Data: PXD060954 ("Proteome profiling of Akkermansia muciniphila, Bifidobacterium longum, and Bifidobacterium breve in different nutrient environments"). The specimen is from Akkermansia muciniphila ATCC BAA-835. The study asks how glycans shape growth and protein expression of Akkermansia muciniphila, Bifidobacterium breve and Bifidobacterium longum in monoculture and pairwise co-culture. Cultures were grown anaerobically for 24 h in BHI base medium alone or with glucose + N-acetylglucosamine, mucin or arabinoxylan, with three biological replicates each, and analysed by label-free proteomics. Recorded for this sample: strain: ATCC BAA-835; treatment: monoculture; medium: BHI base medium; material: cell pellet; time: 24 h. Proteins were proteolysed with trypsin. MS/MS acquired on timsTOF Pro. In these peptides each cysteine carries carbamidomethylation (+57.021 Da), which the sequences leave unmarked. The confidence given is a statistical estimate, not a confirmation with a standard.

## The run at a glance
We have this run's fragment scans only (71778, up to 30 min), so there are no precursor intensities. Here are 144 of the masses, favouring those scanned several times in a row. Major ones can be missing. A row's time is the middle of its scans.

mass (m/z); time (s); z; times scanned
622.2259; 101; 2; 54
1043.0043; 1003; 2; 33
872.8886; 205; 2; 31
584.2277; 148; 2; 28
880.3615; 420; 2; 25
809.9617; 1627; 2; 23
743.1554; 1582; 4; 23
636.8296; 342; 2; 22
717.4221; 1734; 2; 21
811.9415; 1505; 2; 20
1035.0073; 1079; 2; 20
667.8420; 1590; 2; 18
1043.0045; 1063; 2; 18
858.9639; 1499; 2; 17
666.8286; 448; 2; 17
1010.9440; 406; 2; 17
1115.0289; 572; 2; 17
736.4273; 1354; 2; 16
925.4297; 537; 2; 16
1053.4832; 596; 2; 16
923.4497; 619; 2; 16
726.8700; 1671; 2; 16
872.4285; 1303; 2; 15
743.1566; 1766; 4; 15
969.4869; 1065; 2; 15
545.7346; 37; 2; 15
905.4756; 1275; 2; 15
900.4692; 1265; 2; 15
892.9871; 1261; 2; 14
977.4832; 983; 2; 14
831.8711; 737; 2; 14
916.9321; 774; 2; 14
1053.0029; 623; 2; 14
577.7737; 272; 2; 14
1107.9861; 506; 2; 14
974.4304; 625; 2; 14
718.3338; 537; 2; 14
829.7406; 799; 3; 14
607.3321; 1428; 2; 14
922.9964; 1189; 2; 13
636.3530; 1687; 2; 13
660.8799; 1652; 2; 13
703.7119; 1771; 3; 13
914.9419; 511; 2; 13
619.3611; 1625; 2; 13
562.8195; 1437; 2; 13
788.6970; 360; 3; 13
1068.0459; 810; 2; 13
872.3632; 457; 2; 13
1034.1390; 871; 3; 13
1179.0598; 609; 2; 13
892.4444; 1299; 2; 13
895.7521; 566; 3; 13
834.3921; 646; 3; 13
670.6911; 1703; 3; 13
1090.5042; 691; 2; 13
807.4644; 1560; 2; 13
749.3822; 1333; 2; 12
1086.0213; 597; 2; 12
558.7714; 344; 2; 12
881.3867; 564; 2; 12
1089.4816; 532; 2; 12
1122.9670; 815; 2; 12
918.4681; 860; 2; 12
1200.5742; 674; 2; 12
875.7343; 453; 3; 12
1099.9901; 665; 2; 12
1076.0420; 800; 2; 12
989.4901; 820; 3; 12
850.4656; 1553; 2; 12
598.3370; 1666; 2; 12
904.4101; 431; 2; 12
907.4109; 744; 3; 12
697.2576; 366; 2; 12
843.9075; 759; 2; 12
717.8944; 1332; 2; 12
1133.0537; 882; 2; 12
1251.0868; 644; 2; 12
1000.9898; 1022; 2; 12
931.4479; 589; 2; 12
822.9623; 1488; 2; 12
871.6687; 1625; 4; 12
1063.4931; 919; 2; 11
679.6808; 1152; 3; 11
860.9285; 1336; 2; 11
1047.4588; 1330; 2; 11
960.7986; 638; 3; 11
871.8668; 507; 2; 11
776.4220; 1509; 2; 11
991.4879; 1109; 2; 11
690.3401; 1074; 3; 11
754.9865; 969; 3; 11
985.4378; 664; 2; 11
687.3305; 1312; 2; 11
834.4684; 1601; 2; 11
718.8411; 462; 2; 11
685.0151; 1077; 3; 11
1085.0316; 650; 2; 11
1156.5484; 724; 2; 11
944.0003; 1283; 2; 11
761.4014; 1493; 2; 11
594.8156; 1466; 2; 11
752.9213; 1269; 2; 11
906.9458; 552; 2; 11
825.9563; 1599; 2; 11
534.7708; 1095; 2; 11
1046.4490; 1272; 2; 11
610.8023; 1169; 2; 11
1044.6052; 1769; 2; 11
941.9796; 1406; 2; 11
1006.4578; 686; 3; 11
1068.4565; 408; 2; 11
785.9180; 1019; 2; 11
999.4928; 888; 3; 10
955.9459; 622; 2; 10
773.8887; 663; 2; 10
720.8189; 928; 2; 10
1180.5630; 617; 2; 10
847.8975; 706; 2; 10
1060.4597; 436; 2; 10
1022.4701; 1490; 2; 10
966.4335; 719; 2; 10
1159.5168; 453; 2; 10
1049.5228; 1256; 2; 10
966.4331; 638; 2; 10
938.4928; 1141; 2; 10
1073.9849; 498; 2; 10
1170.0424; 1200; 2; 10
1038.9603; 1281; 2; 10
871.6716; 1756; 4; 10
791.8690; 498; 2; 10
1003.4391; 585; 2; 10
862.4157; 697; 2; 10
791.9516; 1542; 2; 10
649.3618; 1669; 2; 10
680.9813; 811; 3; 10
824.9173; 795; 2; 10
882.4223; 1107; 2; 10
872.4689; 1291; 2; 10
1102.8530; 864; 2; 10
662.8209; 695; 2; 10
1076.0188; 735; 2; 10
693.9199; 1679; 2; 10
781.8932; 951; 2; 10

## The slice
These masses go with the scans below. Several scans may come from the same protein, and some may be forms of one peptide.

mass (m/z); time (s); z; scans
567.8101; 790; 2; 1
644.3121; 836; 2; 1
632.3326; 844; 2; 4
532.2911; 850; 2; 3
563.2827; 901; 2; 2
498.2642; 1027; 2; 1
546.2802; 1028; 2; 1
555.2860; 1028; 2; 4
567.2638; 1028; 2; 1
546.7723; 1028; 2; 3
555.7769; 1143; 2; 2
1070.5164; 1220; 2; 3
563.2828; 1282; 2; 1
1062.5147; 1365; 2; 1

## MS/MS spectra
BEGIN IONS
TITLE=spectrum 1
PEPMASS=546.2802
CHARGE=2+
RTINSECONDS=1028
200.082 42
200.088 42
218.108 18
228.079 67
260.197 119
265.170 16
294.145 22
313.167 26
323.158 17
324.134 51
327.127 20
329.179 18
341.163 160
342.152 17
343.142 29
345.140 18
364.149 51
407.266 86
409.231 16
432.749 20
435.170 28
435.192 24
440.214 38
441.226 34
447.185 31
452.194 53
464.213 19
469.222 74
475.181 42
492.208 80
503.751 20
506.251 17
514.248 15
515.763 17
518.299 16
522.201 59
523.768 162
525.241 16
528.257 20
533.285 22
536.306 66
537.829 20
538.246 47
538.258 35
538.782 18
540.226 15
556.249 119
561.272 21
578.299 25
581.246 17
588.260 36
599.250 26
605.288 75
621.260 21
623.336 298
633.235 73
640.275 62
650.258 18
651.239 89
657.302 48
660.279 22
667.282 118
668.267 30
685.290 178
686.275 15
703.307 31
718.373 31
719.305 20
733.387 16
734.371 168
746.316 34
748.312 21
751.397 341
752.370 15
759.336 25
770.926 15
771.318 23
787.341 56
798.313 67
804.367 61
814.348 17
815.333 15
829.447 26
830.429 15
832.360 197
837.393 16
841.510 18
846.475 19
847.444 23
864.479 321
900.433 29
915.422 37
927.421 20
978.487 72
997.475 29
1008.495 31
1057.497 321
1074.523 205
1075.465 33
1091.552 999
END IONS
Possible identities: not identified

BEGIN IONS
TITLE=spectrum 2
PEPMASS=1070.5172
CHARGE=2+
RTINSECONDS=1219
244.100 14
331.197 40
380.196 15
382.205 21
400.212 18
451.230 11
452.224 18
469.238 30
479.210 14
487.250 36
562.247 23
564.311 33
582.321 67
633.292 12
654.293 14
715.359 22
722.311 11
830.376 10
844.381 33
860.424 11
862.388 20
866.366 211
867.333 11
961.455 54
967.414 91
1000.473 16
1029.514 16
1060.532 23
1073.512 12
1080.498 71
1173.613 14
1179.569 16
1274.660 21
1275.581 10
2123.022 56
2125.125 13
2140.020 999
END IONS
Possible identities:
- AAGSLSIDM[Oxidation]VVLTPDCYSPK (99%)
Annotated peaks: y3 = 331.20, b5-18 = 382.21, b5 = 400.21, b6-18 = 469.24, b6 = 487.25, b7-18 = 582.32, y5 = 654.29, b8 = 715.36, b9-18 = 844.38, b9 = 862.39, y7 = 866.37, b10 = 961.46, y8 = 967.41, b11 = 1060.53, y9 = 1080.50, b12 = 1173.61, y10 = 1179.57, b13 = 1274.66, precursor = 2140.02

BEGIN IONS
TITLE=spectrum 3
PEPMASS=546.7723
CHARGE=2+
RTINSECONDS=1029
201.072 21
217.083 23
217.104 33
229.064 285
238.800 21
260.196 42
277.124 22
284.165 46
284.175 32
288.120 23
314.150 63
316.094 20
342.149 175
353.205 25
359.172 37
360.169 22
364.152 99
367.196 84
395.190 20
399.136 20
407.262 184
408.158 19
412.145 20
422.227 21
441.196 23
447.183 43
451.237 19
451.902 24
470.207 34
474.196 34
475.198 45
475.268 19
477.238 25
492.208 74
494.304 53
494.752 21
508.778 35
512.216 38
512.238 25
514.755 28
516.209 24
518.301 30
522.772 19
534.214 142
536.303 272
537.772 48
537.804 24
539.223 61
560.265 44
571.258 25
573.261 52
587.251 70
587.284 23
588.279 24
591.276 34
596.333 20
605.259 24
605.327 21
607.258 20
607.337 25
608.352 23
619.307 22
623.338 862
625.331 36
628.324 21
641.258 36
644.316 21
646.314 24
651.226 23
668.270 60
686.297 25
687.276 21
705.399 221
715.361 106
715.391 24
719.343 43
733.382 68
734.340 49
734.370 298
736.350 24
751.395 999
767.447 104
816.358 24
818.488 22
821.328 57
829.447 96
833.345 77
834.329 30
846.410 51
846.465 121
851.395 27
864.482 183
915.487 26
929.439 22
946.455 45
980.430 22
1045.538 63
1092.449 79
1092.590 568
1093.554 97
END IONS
Possible identities:
- N[Ammonia-loss]MLQSEFIK (75%)
Annotated peaks: a2 = 201.07, internal SE = 217.08, b2 = 229.06, y2 = 260.20, a3 = 314.15, b3 = 342.15, y6-18^2 = 367.20, y3 = 407.26, b4 = 470.21, internal QSEF = 492.21, y4-18 = 518.30, y4 = 536.30, precursor-18^2 = 537.77, b5-18 = 539.22, y5-18 = 605.33, y5 = 623.34, b6-18 = 668.27, y6-18 = 733.38, y6-17 = 734.37, y6 = 751.40, b7 = 833.35, y7-18 = 846.47, y7 = 864.48

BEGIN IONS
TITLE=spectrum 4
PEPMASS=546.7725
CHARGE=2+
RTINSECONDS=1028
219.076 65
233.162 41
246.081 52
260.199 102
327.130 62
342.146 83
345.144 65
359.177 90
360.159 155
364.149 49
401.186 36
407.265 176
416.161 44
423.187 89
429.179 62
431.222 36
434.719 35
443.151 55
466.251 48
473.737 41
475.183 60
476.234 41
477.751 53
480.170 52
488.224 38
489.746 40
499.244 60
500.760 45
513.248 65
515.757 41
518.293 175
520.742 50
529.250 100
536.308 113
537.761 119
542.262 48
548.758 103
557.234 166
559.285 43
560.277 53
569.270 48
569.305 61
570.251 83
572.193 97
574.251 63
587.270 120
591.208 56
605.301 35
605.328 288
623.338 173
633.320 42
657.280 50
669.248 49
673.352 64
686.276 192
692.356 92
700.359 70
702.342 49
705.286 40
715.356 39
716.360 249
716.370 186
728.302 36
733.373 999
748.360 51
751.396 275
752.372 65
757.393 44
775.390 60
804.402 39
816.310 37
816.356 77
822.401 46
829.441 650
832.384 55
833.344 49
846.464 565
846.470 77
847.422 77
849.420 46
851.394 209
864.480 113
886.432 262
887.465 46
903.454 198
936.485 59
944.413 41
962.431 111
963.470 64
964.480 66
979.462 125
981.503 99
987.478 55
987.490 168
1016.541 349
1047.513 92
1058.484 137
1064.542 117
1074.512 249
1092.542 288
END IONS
Possible identities:
- N[Ammonia-loss]MLQSEFIK (75%)
Annotated peaks: y2 = 260.20, b3 = 342.15, internal SEF = 364.15, y3 = 407.27, y8-17^2 = 489.75, y4-18 = 518.29, y4 = 536.31, precursor-18^2 = 537.76, b5 = 557.23, y5-18 = 605.33, y5 = 623.34, b6-17 = 669.25, b6 = 686.28, y6 = 751.40, b7-17 = 816.31, b7 = 833.34, y7-18 = 846.47, y7 = 864.48, precursor = 1092.54

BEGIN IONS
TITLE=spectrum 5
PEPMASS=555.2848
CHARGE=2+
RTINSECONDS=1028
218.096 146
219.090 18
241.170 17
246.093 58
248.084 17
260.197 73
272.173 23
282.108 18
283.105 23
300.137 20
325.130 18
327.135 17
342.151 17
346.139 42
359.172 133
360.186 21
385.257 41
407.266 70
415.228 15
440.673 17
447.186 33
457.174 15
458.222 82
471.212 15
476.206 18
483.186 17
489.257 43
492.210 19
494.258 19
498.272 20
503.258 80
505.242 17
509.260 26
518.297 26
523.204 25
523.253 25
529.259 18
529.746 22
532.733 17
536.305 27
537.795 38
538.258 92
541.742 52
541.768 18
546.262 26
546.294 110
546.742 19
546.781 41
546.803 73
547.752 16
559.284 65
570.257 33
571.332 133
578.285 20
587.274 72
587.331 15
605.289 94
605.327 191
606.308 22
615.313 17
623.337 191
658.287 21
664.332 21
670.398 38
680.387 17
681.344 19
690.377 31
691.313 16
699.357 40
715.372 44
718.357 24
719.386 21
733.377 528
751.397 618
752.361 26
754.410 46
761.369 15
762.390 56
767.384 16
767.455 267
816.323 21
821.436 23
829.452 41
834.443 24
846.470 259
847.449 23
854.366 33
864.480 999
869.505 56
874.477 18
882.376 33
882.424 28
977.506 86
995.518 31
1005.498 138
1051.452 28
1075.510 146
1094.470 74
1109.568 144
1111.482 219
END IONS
Possible identities:
- NMLQSEFIK (99%)
Annotated peaks: a2 = 218.10, b2 = 246.09, y2 = 260.20, b3-17 = 342.15, b3 = 359.17, y3 = 407.27, internal LQSE = 458.22, y8-18^2 = 489.26, internal QSEF = 492.21, y8^2 = 498.27, y4-18 = 518.30, y4 = 536.31, precursor-17^2 = 546.78, y5-18 = 605.33, y5-17 = 606.31, y5 = 623.34, y6-18 = 733.38, y6 = 751.40, y7-18 = 846.47, y7-17 = 847.45, y7 = 864.48, y8-18 = 977.51, y8 = 995.52, precursor = 1109.57

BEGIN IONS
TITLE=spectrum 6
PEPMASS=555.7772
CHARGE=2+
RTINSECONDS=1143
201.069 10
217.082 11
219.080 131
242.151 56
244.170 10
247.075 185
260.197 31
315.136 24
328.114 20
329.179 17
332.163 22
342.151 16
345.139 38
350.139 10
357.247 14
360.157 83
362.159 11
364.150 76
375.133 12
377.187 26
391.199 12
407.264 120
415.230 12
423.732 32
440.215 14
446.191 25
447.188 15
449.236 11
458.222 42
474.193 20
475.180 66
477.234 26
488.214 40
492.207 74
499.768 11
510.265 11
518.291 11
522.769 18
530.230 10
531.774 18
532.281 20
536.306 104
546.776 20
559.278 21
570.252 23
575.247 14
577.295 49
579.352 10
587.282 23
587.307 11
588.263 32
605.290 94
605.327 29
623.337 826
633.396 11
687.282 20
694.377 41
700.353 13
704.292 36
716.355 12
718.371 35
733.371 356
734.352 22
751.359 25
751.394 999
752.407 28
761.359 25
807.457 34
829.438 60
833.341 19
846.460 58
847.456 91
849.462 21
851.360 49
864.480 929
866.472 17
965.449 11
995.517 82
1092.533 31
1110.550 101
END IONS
Compared with scan 5, the neutral mass is about 0.98 Da heavier. Shared peaks include that scan's y2, y3, y4, y5, y6, y7 and y8. Moved by the same mass: scan 5's b2 to 247.08, b3 to 360.16.
Possible identities:
- N[Deamidated]MLQSEFIK (99%)
Annotated peaks: internal SE = 217.08, a2 = 219.08, internal LQ = 242.15, b2 = 247.08, y2 = 260.20, internal LQS = 329.18, a3 = 332.16, b3-18 = 342.15, internal QSE = 345.14, b3 = 360.16, internal SEF = 364.15, y3 = 407.26, y7-18^2 = 423.73, internal LQSE = 458.22, internal SEFI = 477.23, b4 = 488.21, internal QSEF = 492.21, y4-18 = 518.29, y4 = 536.31, precursor-18^2 = 546.78, b5 = 575.25, y5-18 = 605.33, y5 = 623.34, b6 = 704.29, y6 = 751.39, b7-18 = 833.34, y7-18 = 846.46, y7-17 = 847.46, b7 = 851.36, y7 = 864.48, y8 = 995.52, precursor = 1110.55

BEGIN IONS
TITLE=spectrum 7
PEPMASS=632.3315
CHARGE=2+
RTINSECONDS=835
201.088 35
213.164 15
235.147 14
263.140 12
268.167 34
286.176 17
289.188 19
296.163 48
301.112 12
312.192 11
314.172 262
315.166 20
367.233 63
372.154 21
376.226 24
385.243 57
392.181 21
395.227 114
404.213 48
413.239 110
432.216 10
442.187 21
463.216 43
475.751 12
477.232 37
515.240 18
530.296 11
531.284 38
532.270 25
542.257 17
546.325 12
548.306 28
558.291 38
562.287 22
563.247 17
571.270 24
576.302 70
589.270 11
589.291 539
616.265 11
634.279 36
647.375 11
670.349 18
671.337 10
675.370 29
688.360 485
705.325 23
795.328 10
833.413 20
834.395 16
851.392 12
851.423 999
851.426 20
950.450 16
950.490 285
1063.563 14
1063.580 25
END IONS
Possible identities:
- EALVYVGQDAAK (99%)
Annotated peaks: b2 = 201.09, internal VY = 263.14, a3 = 286.18, y3 = 289.19, b3-18 = 296.16, internal GQD = 301.11, b3 = 314.17, internal LVY = 376.23, a4 = 385.24, b4-18 = 395.23, y4 = 404.21, b4 = 413.24, y9^2 = 475.75, y5-17 = 515.24, y5 = 532.27, a5 = 548.31, b5-18 = 558.29, b5 = 576.30, y6 = 589.29, a6 = 647.38, y7-18 = 670.35, y7-17 = 671.34, b6 = 675.37, y7 = 688.36, y8-18 = 833.41, y8-17 = 834.40, y8 = 851.43, y9 = 950.49, y10 = 1063.58

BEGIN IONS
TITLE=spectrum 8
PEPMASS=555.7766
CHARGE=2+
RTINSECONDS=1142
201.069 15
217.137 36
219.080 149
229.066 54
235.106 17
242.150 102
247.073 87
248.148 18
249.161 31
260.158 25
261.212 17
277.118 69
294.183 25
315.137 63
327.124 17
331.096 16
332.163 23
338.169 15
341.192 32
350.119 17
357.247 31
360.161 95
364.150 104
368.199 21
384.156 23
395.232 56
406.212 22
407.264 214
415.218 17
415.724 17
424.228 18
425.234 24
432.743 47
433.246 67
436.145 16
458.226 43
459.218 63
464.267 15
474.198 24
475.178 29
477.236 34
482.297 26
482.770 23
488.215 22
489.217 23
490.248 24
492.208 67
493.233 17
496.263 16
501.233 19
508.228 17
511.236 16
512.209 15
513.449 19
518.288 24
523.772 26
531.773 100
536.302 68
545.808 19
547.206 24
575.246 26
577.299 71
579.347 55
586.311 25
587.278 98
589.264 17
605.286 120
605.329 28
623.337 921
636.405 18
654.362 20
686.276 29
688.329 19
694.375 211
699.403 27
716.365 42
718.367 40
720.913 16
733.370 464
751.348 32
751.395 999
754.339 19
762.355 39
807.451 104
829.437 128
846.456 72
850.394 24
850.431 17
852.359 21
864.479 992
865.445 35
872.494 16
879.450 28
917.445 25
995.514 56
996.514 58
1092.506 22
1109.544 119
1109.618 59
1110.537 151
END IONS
Same precursor as scan 6 and at about the same time. Shared peaks include that scan's b4, b5, y3, y4, y5, y6, y7 and y8.
Possible identities:
- N[Deamidated]MLQSEFIK (99%)
Annotated peaks: a2 = 219.08, b2-18 = 229.07, internal LQ = 242.15, b2 = 247.07, internal EF = 277.12, a3 = 332.16, b3 = 360.16, internal SEF = 364.15, y3 = 407.26, y7-17^2 = 424.23, y7^2 = 432.74, internal LQSE = 458.23, b4 = 488.22, internal QSEF = 492.21, y4 = 536.30, b5 = 575.25, y5-18 = 605.33, y5 = 623.34, b6-18 = 686.28, y6 = 751.40, y7 = 864.48, y8 = 995.51, y8 isotope = 996.51, precursor = 1110.54

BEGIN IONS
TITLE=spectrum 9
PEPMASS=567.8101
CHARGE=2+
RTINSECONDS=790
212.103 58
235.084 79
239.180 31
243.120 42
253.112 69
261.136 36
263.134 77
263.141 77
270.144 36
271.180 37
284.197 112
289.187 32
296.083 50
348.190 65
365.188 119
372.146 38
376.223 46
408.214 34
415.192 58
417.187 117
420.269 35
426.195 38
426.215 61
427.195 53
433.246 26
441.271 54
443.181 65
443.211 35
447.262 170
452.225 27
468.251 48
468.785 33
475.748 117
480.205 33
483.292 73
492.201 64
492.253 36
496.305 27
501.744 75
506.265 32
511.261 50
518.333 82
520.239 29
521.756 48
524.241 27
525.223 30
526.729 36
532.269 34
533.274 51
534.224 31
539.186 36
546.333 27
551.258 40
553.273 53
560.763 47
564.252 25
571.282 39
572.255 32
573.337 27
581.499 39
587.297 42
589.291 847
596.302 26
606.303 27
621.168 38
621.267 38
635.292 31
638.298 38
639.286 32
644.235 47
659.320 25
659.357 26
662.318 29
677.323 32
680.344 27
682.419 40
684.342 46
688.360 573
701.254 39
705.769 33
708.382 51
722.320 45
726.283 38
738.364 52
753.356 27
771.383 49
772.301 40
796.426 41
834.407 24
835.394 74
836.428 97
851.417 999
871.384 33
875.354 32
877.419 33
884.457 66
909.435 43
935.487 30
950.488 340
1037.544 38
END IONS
Relative to scan 7, the neutral mass is about 129.04 Da lighter. Shared peaks include that scan's y3, y5, y6, y7, y8, y9 and y9^2. Moved by the same mass: that scan's b4 to 284.20 (b3 here), b5 to 447.26 (b4 here), b6 to 546.33 (b5 here).
Possible identities:
- ALVYVGQDAAK (99%)
Annotated peaks: b3 = 284.20, y3 = 289.19, internal LVY = 376.22, y8^2 = 426.22, b4 = 447.26, y9^2 = 475.75, a5 = 518.33, y5 = 532.27, b5 = 546.33, y6-18 = 571.28, y6 = 589.29, y7 = 688.36, y8-17 = 834.41, y8 = 851.42, y9 = 950.49

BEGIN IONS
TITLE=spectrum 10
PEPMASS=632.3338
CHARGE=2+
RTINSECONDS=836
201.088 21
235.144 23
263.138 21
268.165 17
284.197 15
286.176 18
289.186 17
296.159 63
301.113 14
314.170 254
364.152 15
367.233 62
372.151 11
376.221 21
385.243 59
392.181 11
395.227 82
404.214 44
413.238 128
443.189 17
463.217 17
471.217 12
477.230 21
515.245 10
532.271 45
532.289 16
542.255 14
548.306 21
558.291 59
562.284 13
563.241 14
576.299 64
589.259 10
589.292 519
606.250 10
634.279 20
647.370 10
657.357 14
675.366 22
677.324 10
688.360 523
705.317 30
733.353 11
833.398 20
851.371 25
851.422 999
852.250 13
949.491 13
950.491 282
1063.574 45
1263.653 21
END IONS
Same precursor as scan 7 and at about the same time. Recurring here: that scan's y3, y4, y5, y6, y7, y8, y9 and y10.
Possible identities:
- EALVYVGQDAAK (99%)
Annotated peaks: b2 = 201.09, internal VY-28 = 235.14, internal VY = 263.14, internal ALV = 284.20, a3 = 286.18, y3 = 289.19, b3-18 = 296.16, internal GQD = 301.11, b3 = 314.17, internal GQDA = 372.15, internal LVY = 376.22, a4 = 385.24, b4-18 = 395.23, y4 = 404.21, b4 = 413.24, y5-17 = 515.25, y5 = 532.27, y10^2 = 532.29, a5 = 548.31, b5-18 = 558.29, b5 = 576.30, y6 = 589.29, a6 = 647.37, b6-18 = 657.36, b6 = 675.37, y7 = 688.36, y8 = 851.42, y9 = 950.49, y10 = 1063.57, precursor = 1263.65

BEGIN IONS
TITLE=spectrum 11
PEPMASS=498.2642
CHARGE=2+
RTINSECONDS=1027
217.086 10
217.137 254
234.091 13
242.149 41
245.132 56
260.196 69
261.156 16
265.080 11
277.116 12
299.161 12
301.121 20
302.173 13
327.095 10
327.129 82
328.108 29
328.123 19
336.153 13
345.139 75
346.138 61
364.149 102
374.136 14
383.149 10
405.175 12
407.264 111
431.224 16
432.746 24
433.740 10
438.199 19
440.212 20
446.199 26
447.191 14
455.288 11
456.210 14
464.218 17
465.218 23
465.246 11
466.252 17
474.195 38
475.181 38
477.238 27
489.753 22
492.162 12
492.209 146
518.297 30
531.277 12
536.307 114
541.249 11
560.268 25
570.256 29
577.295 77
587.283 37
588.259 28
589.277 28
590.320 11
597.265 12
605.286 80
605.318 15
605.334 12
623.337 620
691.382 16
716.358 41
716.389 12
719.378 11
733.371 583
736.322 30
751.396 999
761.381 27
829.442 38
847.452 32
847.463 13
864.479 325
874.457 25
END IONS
Against scan 5, this peptide measures about 114.04 Da lighter. The peaks in common include scan 5's y2, y3, y4, y5, y6 and y7. Shifted by that mass: that scan's b3 to 245.13 (b2 here).
Possible identities:
- MLQSEFIK (99%)
Annotated peaks: a2 = 217.14, internal LQ = 242.15, b2 = 245.13, y2 = 260.20, internal EF = 277.12, internal QSE-18 = 327.13, internal QSE = 345.14, internal SEF-18 = 346.14, internal SEF = 364.15, y3 = 407.26, y7^2 = 432.75, precursor-17^2 = 489.75, internal QSEF = 492.21, y4-18 = 518.30, y4 = 536.31, y5-18 = 605.33, y5 = 623.34, y6 = 751.40, y7-17 = 847.45, y7 = 864.48

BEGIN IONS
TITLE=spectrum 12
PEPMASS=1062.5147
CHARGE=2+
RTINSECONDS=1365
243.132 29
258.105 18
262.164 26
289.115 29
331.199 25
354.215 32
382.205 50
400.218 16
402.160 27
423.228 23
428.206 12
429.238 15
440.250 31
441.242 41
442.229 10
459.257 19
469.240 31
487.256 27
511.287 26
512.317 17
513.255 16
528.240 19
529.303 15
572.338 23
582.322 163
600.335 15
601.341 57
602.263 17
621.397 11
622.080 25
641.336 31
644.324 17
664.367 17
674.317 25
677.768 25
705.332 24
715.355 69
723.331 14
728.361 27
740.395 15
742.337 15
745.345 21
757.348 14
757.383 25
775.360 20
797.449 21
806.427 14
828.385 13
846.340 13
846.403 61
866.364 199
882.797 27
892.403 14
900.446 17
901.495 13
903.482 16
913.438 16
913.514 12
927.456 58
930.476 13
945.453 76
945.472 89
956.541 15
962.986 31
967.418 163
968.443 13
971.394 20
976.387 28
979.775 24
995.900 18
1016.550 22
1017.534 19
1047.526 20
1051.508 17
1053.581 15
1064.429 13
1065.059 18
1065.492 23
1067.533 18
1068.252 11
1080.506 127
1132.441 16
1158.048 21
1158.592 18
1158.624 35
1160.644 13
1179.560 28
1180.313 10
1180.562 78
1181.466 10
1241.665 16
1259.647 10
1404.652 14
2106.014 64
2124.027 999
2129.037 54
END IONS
Relative to scan 2, this peptide measures about 16.01 Da lighter. Shared peaks include scan 2's b5, b6, b8, y3, y7, y8, y9 and y10. Shifted by that mass: scan 2's b9 to 846.40.
Possible identities:
- AAGSLSIDMVVLTPDCYSPK (99%)
Annotated peaks: y3 = 331.20, b5-18 = 382.21, b5 = 400.22, a6 = 459.26, b6-18 = 469.24, b6 = 487.26, a7 = 572.34, b7-18 = 582.32, b7 = 600.34, y12^2 = 705.33, b8 = 715.36, b9-18 = 828.39, b9 = 846.40, y7 = 866.36, b10-18 = 927.46, b10 = 945.47, y17^2 = 962.99, y8 = 967.42, y9 = 1080.51, y10 = 1179.56, precursor = 2124.03

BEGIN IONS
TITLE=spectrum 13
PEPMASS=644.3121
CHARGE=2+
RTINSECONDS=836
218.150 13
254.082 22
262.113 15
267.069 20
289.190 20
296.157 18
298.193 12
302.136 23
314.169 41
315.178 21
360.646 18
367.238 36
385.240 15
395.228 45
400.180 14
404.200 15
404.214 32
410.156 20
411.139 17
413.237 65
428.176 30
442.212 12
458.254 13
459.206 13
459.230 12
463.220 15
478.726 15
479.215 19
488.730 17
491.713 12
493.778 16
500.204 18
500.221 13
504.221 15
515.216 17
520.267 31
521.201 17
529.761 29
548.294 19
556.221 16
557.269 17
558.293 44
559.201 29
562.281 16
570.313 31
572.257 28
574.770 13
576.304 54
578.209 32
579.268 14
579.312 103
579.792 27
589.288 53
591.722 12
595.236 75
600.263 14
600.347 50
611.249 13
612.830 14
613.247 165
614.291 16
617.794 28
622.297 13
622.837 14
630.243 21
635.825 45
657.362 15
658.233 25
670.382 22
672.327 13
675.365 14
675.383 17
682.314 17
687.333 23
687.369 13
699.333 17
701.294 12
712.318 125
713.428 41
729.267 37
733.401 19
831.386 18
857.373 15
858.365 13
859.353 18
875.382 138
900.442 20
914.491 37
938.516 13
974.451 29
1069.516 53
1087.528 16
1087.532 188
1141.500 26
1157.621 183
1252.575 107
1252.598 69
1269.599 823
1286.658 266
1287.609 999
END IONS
Against scan 10, the neutral mass is about 23.96 Da heavier. Recurring here: scan 10's b3, b4, b5, b6 and y3. Shifted by that mass: scan 10's y4 to 428.18, y5 to 556.22, y6 to 613.25, y7 to 712.32, y8 to 875.38.
Possible identities:
- EALVYVGQDAAK with an aluminium ion in place of three protons (+23.958 Da) (unlocalised) (90%)
Annotated peaks: y2 = 218.15, y3 = 289.19, b3-18 = 296.16, b3 = 314.17, a4 = 385.24, b4-18 = 395.23, y4-18 = 410.16, y4-17 = 411.14, b4 = 413.24, y4 = 428.18, y9-18^2 = 478.73, y9-17^2 = 479.22, y5 = 556.22, b5-18 = 558.29, b5 = 576.30, y11^2 = 579.79, y6-18 = 595.24, y6 = 613.25, b6-18 = 657.36, b6 = 675.37, y7 = 712.32, y8-18 = 857.37, y8-17 = 858.37, y8 = 875.38, y9 = 974.45, y10-18 = 1069.52, y10 = 1087.53, b11 = 1141.50, precursor = 1287.61

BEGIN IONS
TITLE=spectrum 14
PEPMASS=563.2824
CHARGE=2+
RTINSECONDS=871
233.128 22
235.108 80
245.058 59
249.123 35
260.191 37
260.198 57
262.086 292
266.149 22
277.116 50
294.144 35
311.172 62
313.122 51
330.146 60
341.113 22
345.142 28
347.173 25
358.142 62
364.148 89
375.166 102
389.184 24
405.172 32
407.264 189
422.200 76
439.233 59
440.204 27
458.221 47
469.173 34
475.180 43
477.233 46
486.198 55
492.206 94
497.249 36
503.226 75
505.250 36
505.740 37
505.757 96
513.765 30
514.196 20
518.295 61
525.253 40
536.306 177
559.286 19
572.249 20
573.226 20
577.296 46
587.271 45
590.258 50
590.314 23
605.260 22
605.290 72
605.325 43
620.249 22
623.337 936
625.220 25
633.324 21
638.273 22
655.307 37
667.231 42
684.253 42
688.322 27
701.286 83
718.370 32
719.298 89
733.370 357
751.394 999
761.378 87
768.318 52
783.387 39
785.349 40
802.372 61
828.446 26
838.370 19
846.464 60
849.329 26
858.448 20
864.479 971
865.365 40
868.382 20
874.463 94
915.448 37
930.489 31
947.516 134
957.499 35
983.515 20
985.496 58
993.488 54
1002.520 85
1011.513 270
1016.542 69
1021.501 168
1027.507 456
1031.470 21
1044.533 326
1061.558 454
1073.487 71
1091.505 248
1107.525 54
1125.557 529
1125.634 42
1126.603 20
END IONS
Against scan 5, the neutral mass is about 16.00 Da heavier. The peaks in common include that scan's y2, y3, y4, y5, y6 and y7. Moved by the same mass: that scan's b2 to 262.09, b3 to 375.17, y8 to 1011.51.
Possible identities:
- NM[Oxidation]LQSEFIK (99%)
Annotated peaks: b2-17 = 245.06, internal EF-28 = 249.12, y2 = 260.20, b2 = 262.09, internal EF = 277.12, b3-64 = 311.17, internal QSE = 345.14, a3 = 347.17, b3-17 = 358.14, internal SEF = 364.15, b3 = 375.17, internal M[Oxidation]LQ = 389.18, y3 = 407.26, internal LQSE = 458.22, internal SEFI = 477.23, b4-17 = 486.20, internal QSEF = 492.21, b4 = 503.23, y4-18 = 518.30, y4 = 536.31, b5-18 = 572.25, b5-17 = 573.23, b5 = 590.26, y5-18 = 605.33, y5 = 623.34, b6-18 = 701.29, b6 = 719.30, y6 = 751.39, b7-64 = 802.37, y7-18 = 846.46, y7 = 864.48, b8-64 = 915.45, y8-64 = 947.52, y8 = 1011.51, precursor = 1125.56

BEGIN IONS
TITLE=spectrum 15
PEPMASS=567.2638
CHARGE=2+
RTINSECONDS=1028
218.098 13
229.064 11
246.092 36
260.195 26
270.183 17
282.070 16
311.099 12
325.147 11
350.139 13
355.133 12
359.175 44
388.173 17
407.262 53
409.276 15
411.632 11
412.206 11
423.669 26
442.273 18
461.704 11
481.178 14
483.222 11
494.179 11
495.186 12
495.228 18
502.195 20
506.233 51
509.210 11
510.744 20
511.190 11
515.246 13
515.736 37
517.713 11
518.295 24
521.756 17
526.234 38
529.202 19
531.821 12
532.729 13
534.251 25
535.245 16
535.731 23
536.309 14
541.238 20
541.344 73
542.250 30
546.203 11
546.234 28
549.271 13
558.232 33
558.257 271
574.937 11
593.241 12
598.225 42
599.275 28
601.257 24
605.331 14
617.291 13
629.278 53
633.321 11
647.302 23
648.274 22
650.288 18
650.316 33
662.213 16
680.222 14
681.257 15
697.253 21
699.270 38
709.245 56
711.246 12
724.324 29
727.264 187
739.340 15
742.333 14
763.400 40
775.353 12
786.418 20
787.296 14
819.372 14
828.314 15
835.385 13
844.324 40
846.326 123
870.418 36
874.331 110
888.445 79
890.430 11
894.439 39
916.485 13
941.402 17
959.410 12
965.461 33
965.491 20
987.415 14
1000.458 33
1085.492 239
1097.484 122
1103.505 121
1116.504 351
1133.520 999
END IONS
Possible identities: unidentified

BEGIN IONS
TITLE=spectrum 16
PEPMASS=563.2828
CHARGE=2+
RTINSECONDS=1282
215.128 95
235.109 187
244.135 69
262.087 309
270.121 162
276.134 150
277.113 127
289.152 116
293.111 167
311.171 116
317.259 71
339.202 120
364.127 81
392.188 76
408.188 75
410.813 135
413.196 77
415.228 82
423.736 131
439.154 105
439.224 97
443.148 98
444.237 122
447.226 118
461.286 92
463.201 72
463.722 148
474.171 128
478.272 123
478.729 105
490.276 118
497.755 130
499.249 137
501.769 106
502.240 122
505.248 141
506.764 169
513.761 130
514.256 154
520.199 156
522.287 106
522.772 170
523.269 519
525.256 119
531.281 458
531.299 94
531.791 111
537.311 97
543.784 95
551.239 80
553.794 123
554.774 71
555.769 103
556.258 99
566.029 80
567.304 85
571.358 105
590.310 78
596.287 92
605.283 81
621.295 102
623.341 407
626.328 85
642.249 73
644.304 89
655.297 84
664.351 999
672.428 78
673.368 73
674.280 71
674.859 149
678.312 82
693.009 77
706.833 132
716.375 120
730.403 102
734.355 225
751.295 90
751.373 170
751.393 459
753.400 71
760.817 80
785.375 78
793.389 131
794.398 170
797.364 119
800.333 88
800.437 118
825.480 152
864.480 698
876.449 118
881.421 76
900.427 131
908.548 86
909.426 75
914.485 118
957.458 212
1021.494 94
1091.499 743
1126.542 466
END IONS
Same precursor as scan 14, but 7 min later. Recurring here: scan 14's b2, y5, y6 and y7.
Possible identities:
- NM[Oxidation]LQSEFIK (90%)
Annotated peaks: b2 = 262.09, b3-64 = 311.17, y7-18^2 = 423.74, y8-17^2 = 497.76, precursor-17^2 = 554.77, y5 = 623.34, y6 = 751.39, y7 = 864.48

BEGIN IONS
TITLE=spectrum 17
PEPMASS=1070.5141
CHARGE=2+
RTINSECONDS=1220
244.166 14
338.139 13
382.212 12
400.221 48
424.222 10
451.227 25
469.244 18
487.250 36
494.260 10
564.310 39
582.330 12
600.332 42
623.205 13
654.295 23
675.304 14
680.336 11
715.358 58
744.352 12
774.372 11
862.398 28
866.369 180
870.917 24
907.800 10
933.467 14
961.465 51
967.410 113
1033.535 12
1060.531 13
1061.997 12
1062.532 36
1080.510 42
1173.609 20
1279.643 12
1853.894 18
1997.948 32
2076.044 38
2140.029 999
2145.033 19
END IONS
Same precursor as scan 2 and at about the same time. Recurring here: scan 2's b9, b10, b11, b12, y5, y7, y8 and y9.
Possible identities:
- AAGSLSIDM[Oxidation]VVLTPDCYSPK (99%)
Annotated peaks: y2 = 244.17, b5-18 = 382.21, b5 = 400.22, b6-18 = 469.24, b6 = 487.25, y4 = 494.26, b7-18 = 582.33, b7 = 600.33, y5 = 654.30, b8 = 715.36, b9 = 862.40, y7 = 866.37, y15^2 = 870.92, a10 = 933.47, b10 = 961.47, y8 = 967.41, b11 = 1060.53, precursor-17^2 = 1062.00, y9 = 1080.51, b12 = 1173.61, y16 = 1853.89, y18 = 1997.95, precursor = 2140.03

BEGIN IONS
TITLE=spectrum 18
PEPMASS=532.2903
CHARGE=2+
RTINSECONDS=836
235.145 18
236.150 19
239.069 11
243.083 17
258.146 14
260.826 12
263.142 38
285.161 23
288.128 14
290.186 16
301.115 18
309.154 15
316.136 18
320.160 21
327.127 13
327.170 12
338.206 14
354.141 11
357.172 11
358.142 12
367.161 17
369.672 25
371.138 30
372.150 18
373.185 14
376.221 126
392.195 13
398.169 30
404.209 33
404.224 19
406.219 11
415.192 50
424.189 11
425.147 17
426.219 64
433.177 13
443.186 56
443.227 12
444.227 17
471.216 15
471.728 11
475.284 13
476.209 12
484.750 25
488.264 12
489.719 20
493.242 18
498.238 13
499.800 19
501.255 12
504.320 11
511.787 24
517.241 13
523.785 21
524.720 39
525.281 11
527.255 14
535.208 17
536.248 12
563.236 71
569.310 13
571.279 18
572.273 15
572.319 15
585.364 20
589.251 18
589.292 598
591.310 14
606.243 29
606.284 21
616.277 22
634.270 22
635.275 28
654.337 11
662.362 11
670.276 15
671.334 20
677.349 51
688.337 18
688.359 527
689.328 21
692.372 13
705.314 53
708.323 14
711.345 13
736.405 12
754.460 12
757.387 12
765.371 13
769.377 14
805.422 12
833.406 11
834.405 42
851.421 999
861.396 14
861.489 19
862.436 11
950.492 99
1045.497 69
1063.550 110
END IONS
Compared with scan 9, this peptide measures about 71.04 Da lighter. Shared peaks include that scan's y6, y7, y8, y8^2 and y9. Shifted by that mass: that scan's b4 to 376.22 (b3 here), b5 to 475.28 (b4 here).
Possible identities:
- LVYVGQDAAK (99%)
Annotated peaks: internal YVG = 320.16, internal GQDA = 372.15, b3 = 376.22, y4 = 404.21, y8^2 = 426.22, b4 = 475.28, precursor-17^2 = 523.79, y6-18 = 571.28, y6-17 = 572.27, y6 = 589.29, y7-17 = 671.33, y7 = 688.36, b7-18 = 757.39, y8-18 = 833.41, y8-17 = 834.41, y8 = 851.42, y9 = 950.49

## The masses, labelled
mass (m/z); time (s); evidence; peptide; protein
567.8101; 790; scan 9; ALVYVGQDAAK; Transcriptional regulator, DeoR family (B2UNT6)
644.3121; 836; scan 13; EALVYVGQDAAK with an aluminium ion in place of three protons (+23.958 Da) (unlocalised); Transcriptional regulator, DeoR family (B2UNT6)
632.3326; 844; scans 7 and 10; EALVYVGQDAAK; Transcriptional regulator, DeoR family (B2UNT6)
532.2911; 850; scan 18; LVYVGQDAAK; Transcriptional regulator, DeoR family (B2UNT6)
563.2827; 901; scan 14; NM[Oxidation]LQSEFIK; Transcriptional regulator, DeoR family (B2UNT6)
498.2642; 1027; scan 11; MLQSEFIK; Transcriptional regulator, DeoR family (B2UNT6)
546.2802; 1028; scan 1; not assigned; -
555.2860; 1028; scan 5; NMLQSEFIK; Transcriptional regulator, DeoR family (B2UNT6)
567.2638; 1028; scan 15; not assigned; -
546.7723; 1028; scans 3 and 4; N[Ammonia-loss]MLQSEFIK (uncertain); Transcriptional regulator, DeoR family (B2UNT6), if the peptide is right
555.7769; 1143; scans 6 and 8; N[Deamidated]MLQSEFIK; Transcriptional regulator, DeoR family (B2UNT6)
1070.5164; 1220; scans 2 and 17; AAGSLSIDM[Oxidation]VVLTPDCYSPK; Transcriptional regulator, DeoR family (B2UNT6)
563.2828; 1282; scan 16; NM[Oxidation]LQSEFIK; Transcriptional regulator, DeoR family (B2UNT6)
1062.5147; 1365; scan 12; AAGSLSIDMVVLTPDCYSPK; Transcriptional regulator, DeoR family (B2UNT6)

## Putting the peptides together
- Scans 2, 5, 6, 7, 8, 9, 10, 11, 12, 13, 14, 16, 17 and 18: 6 peptides of Transcriptional regulator, DeoR family (Amuc_0468, B2UNT6). These scans cover residues 144-175 and 182-190 of its 249 residues. Scans 3 and 4 may belong here too.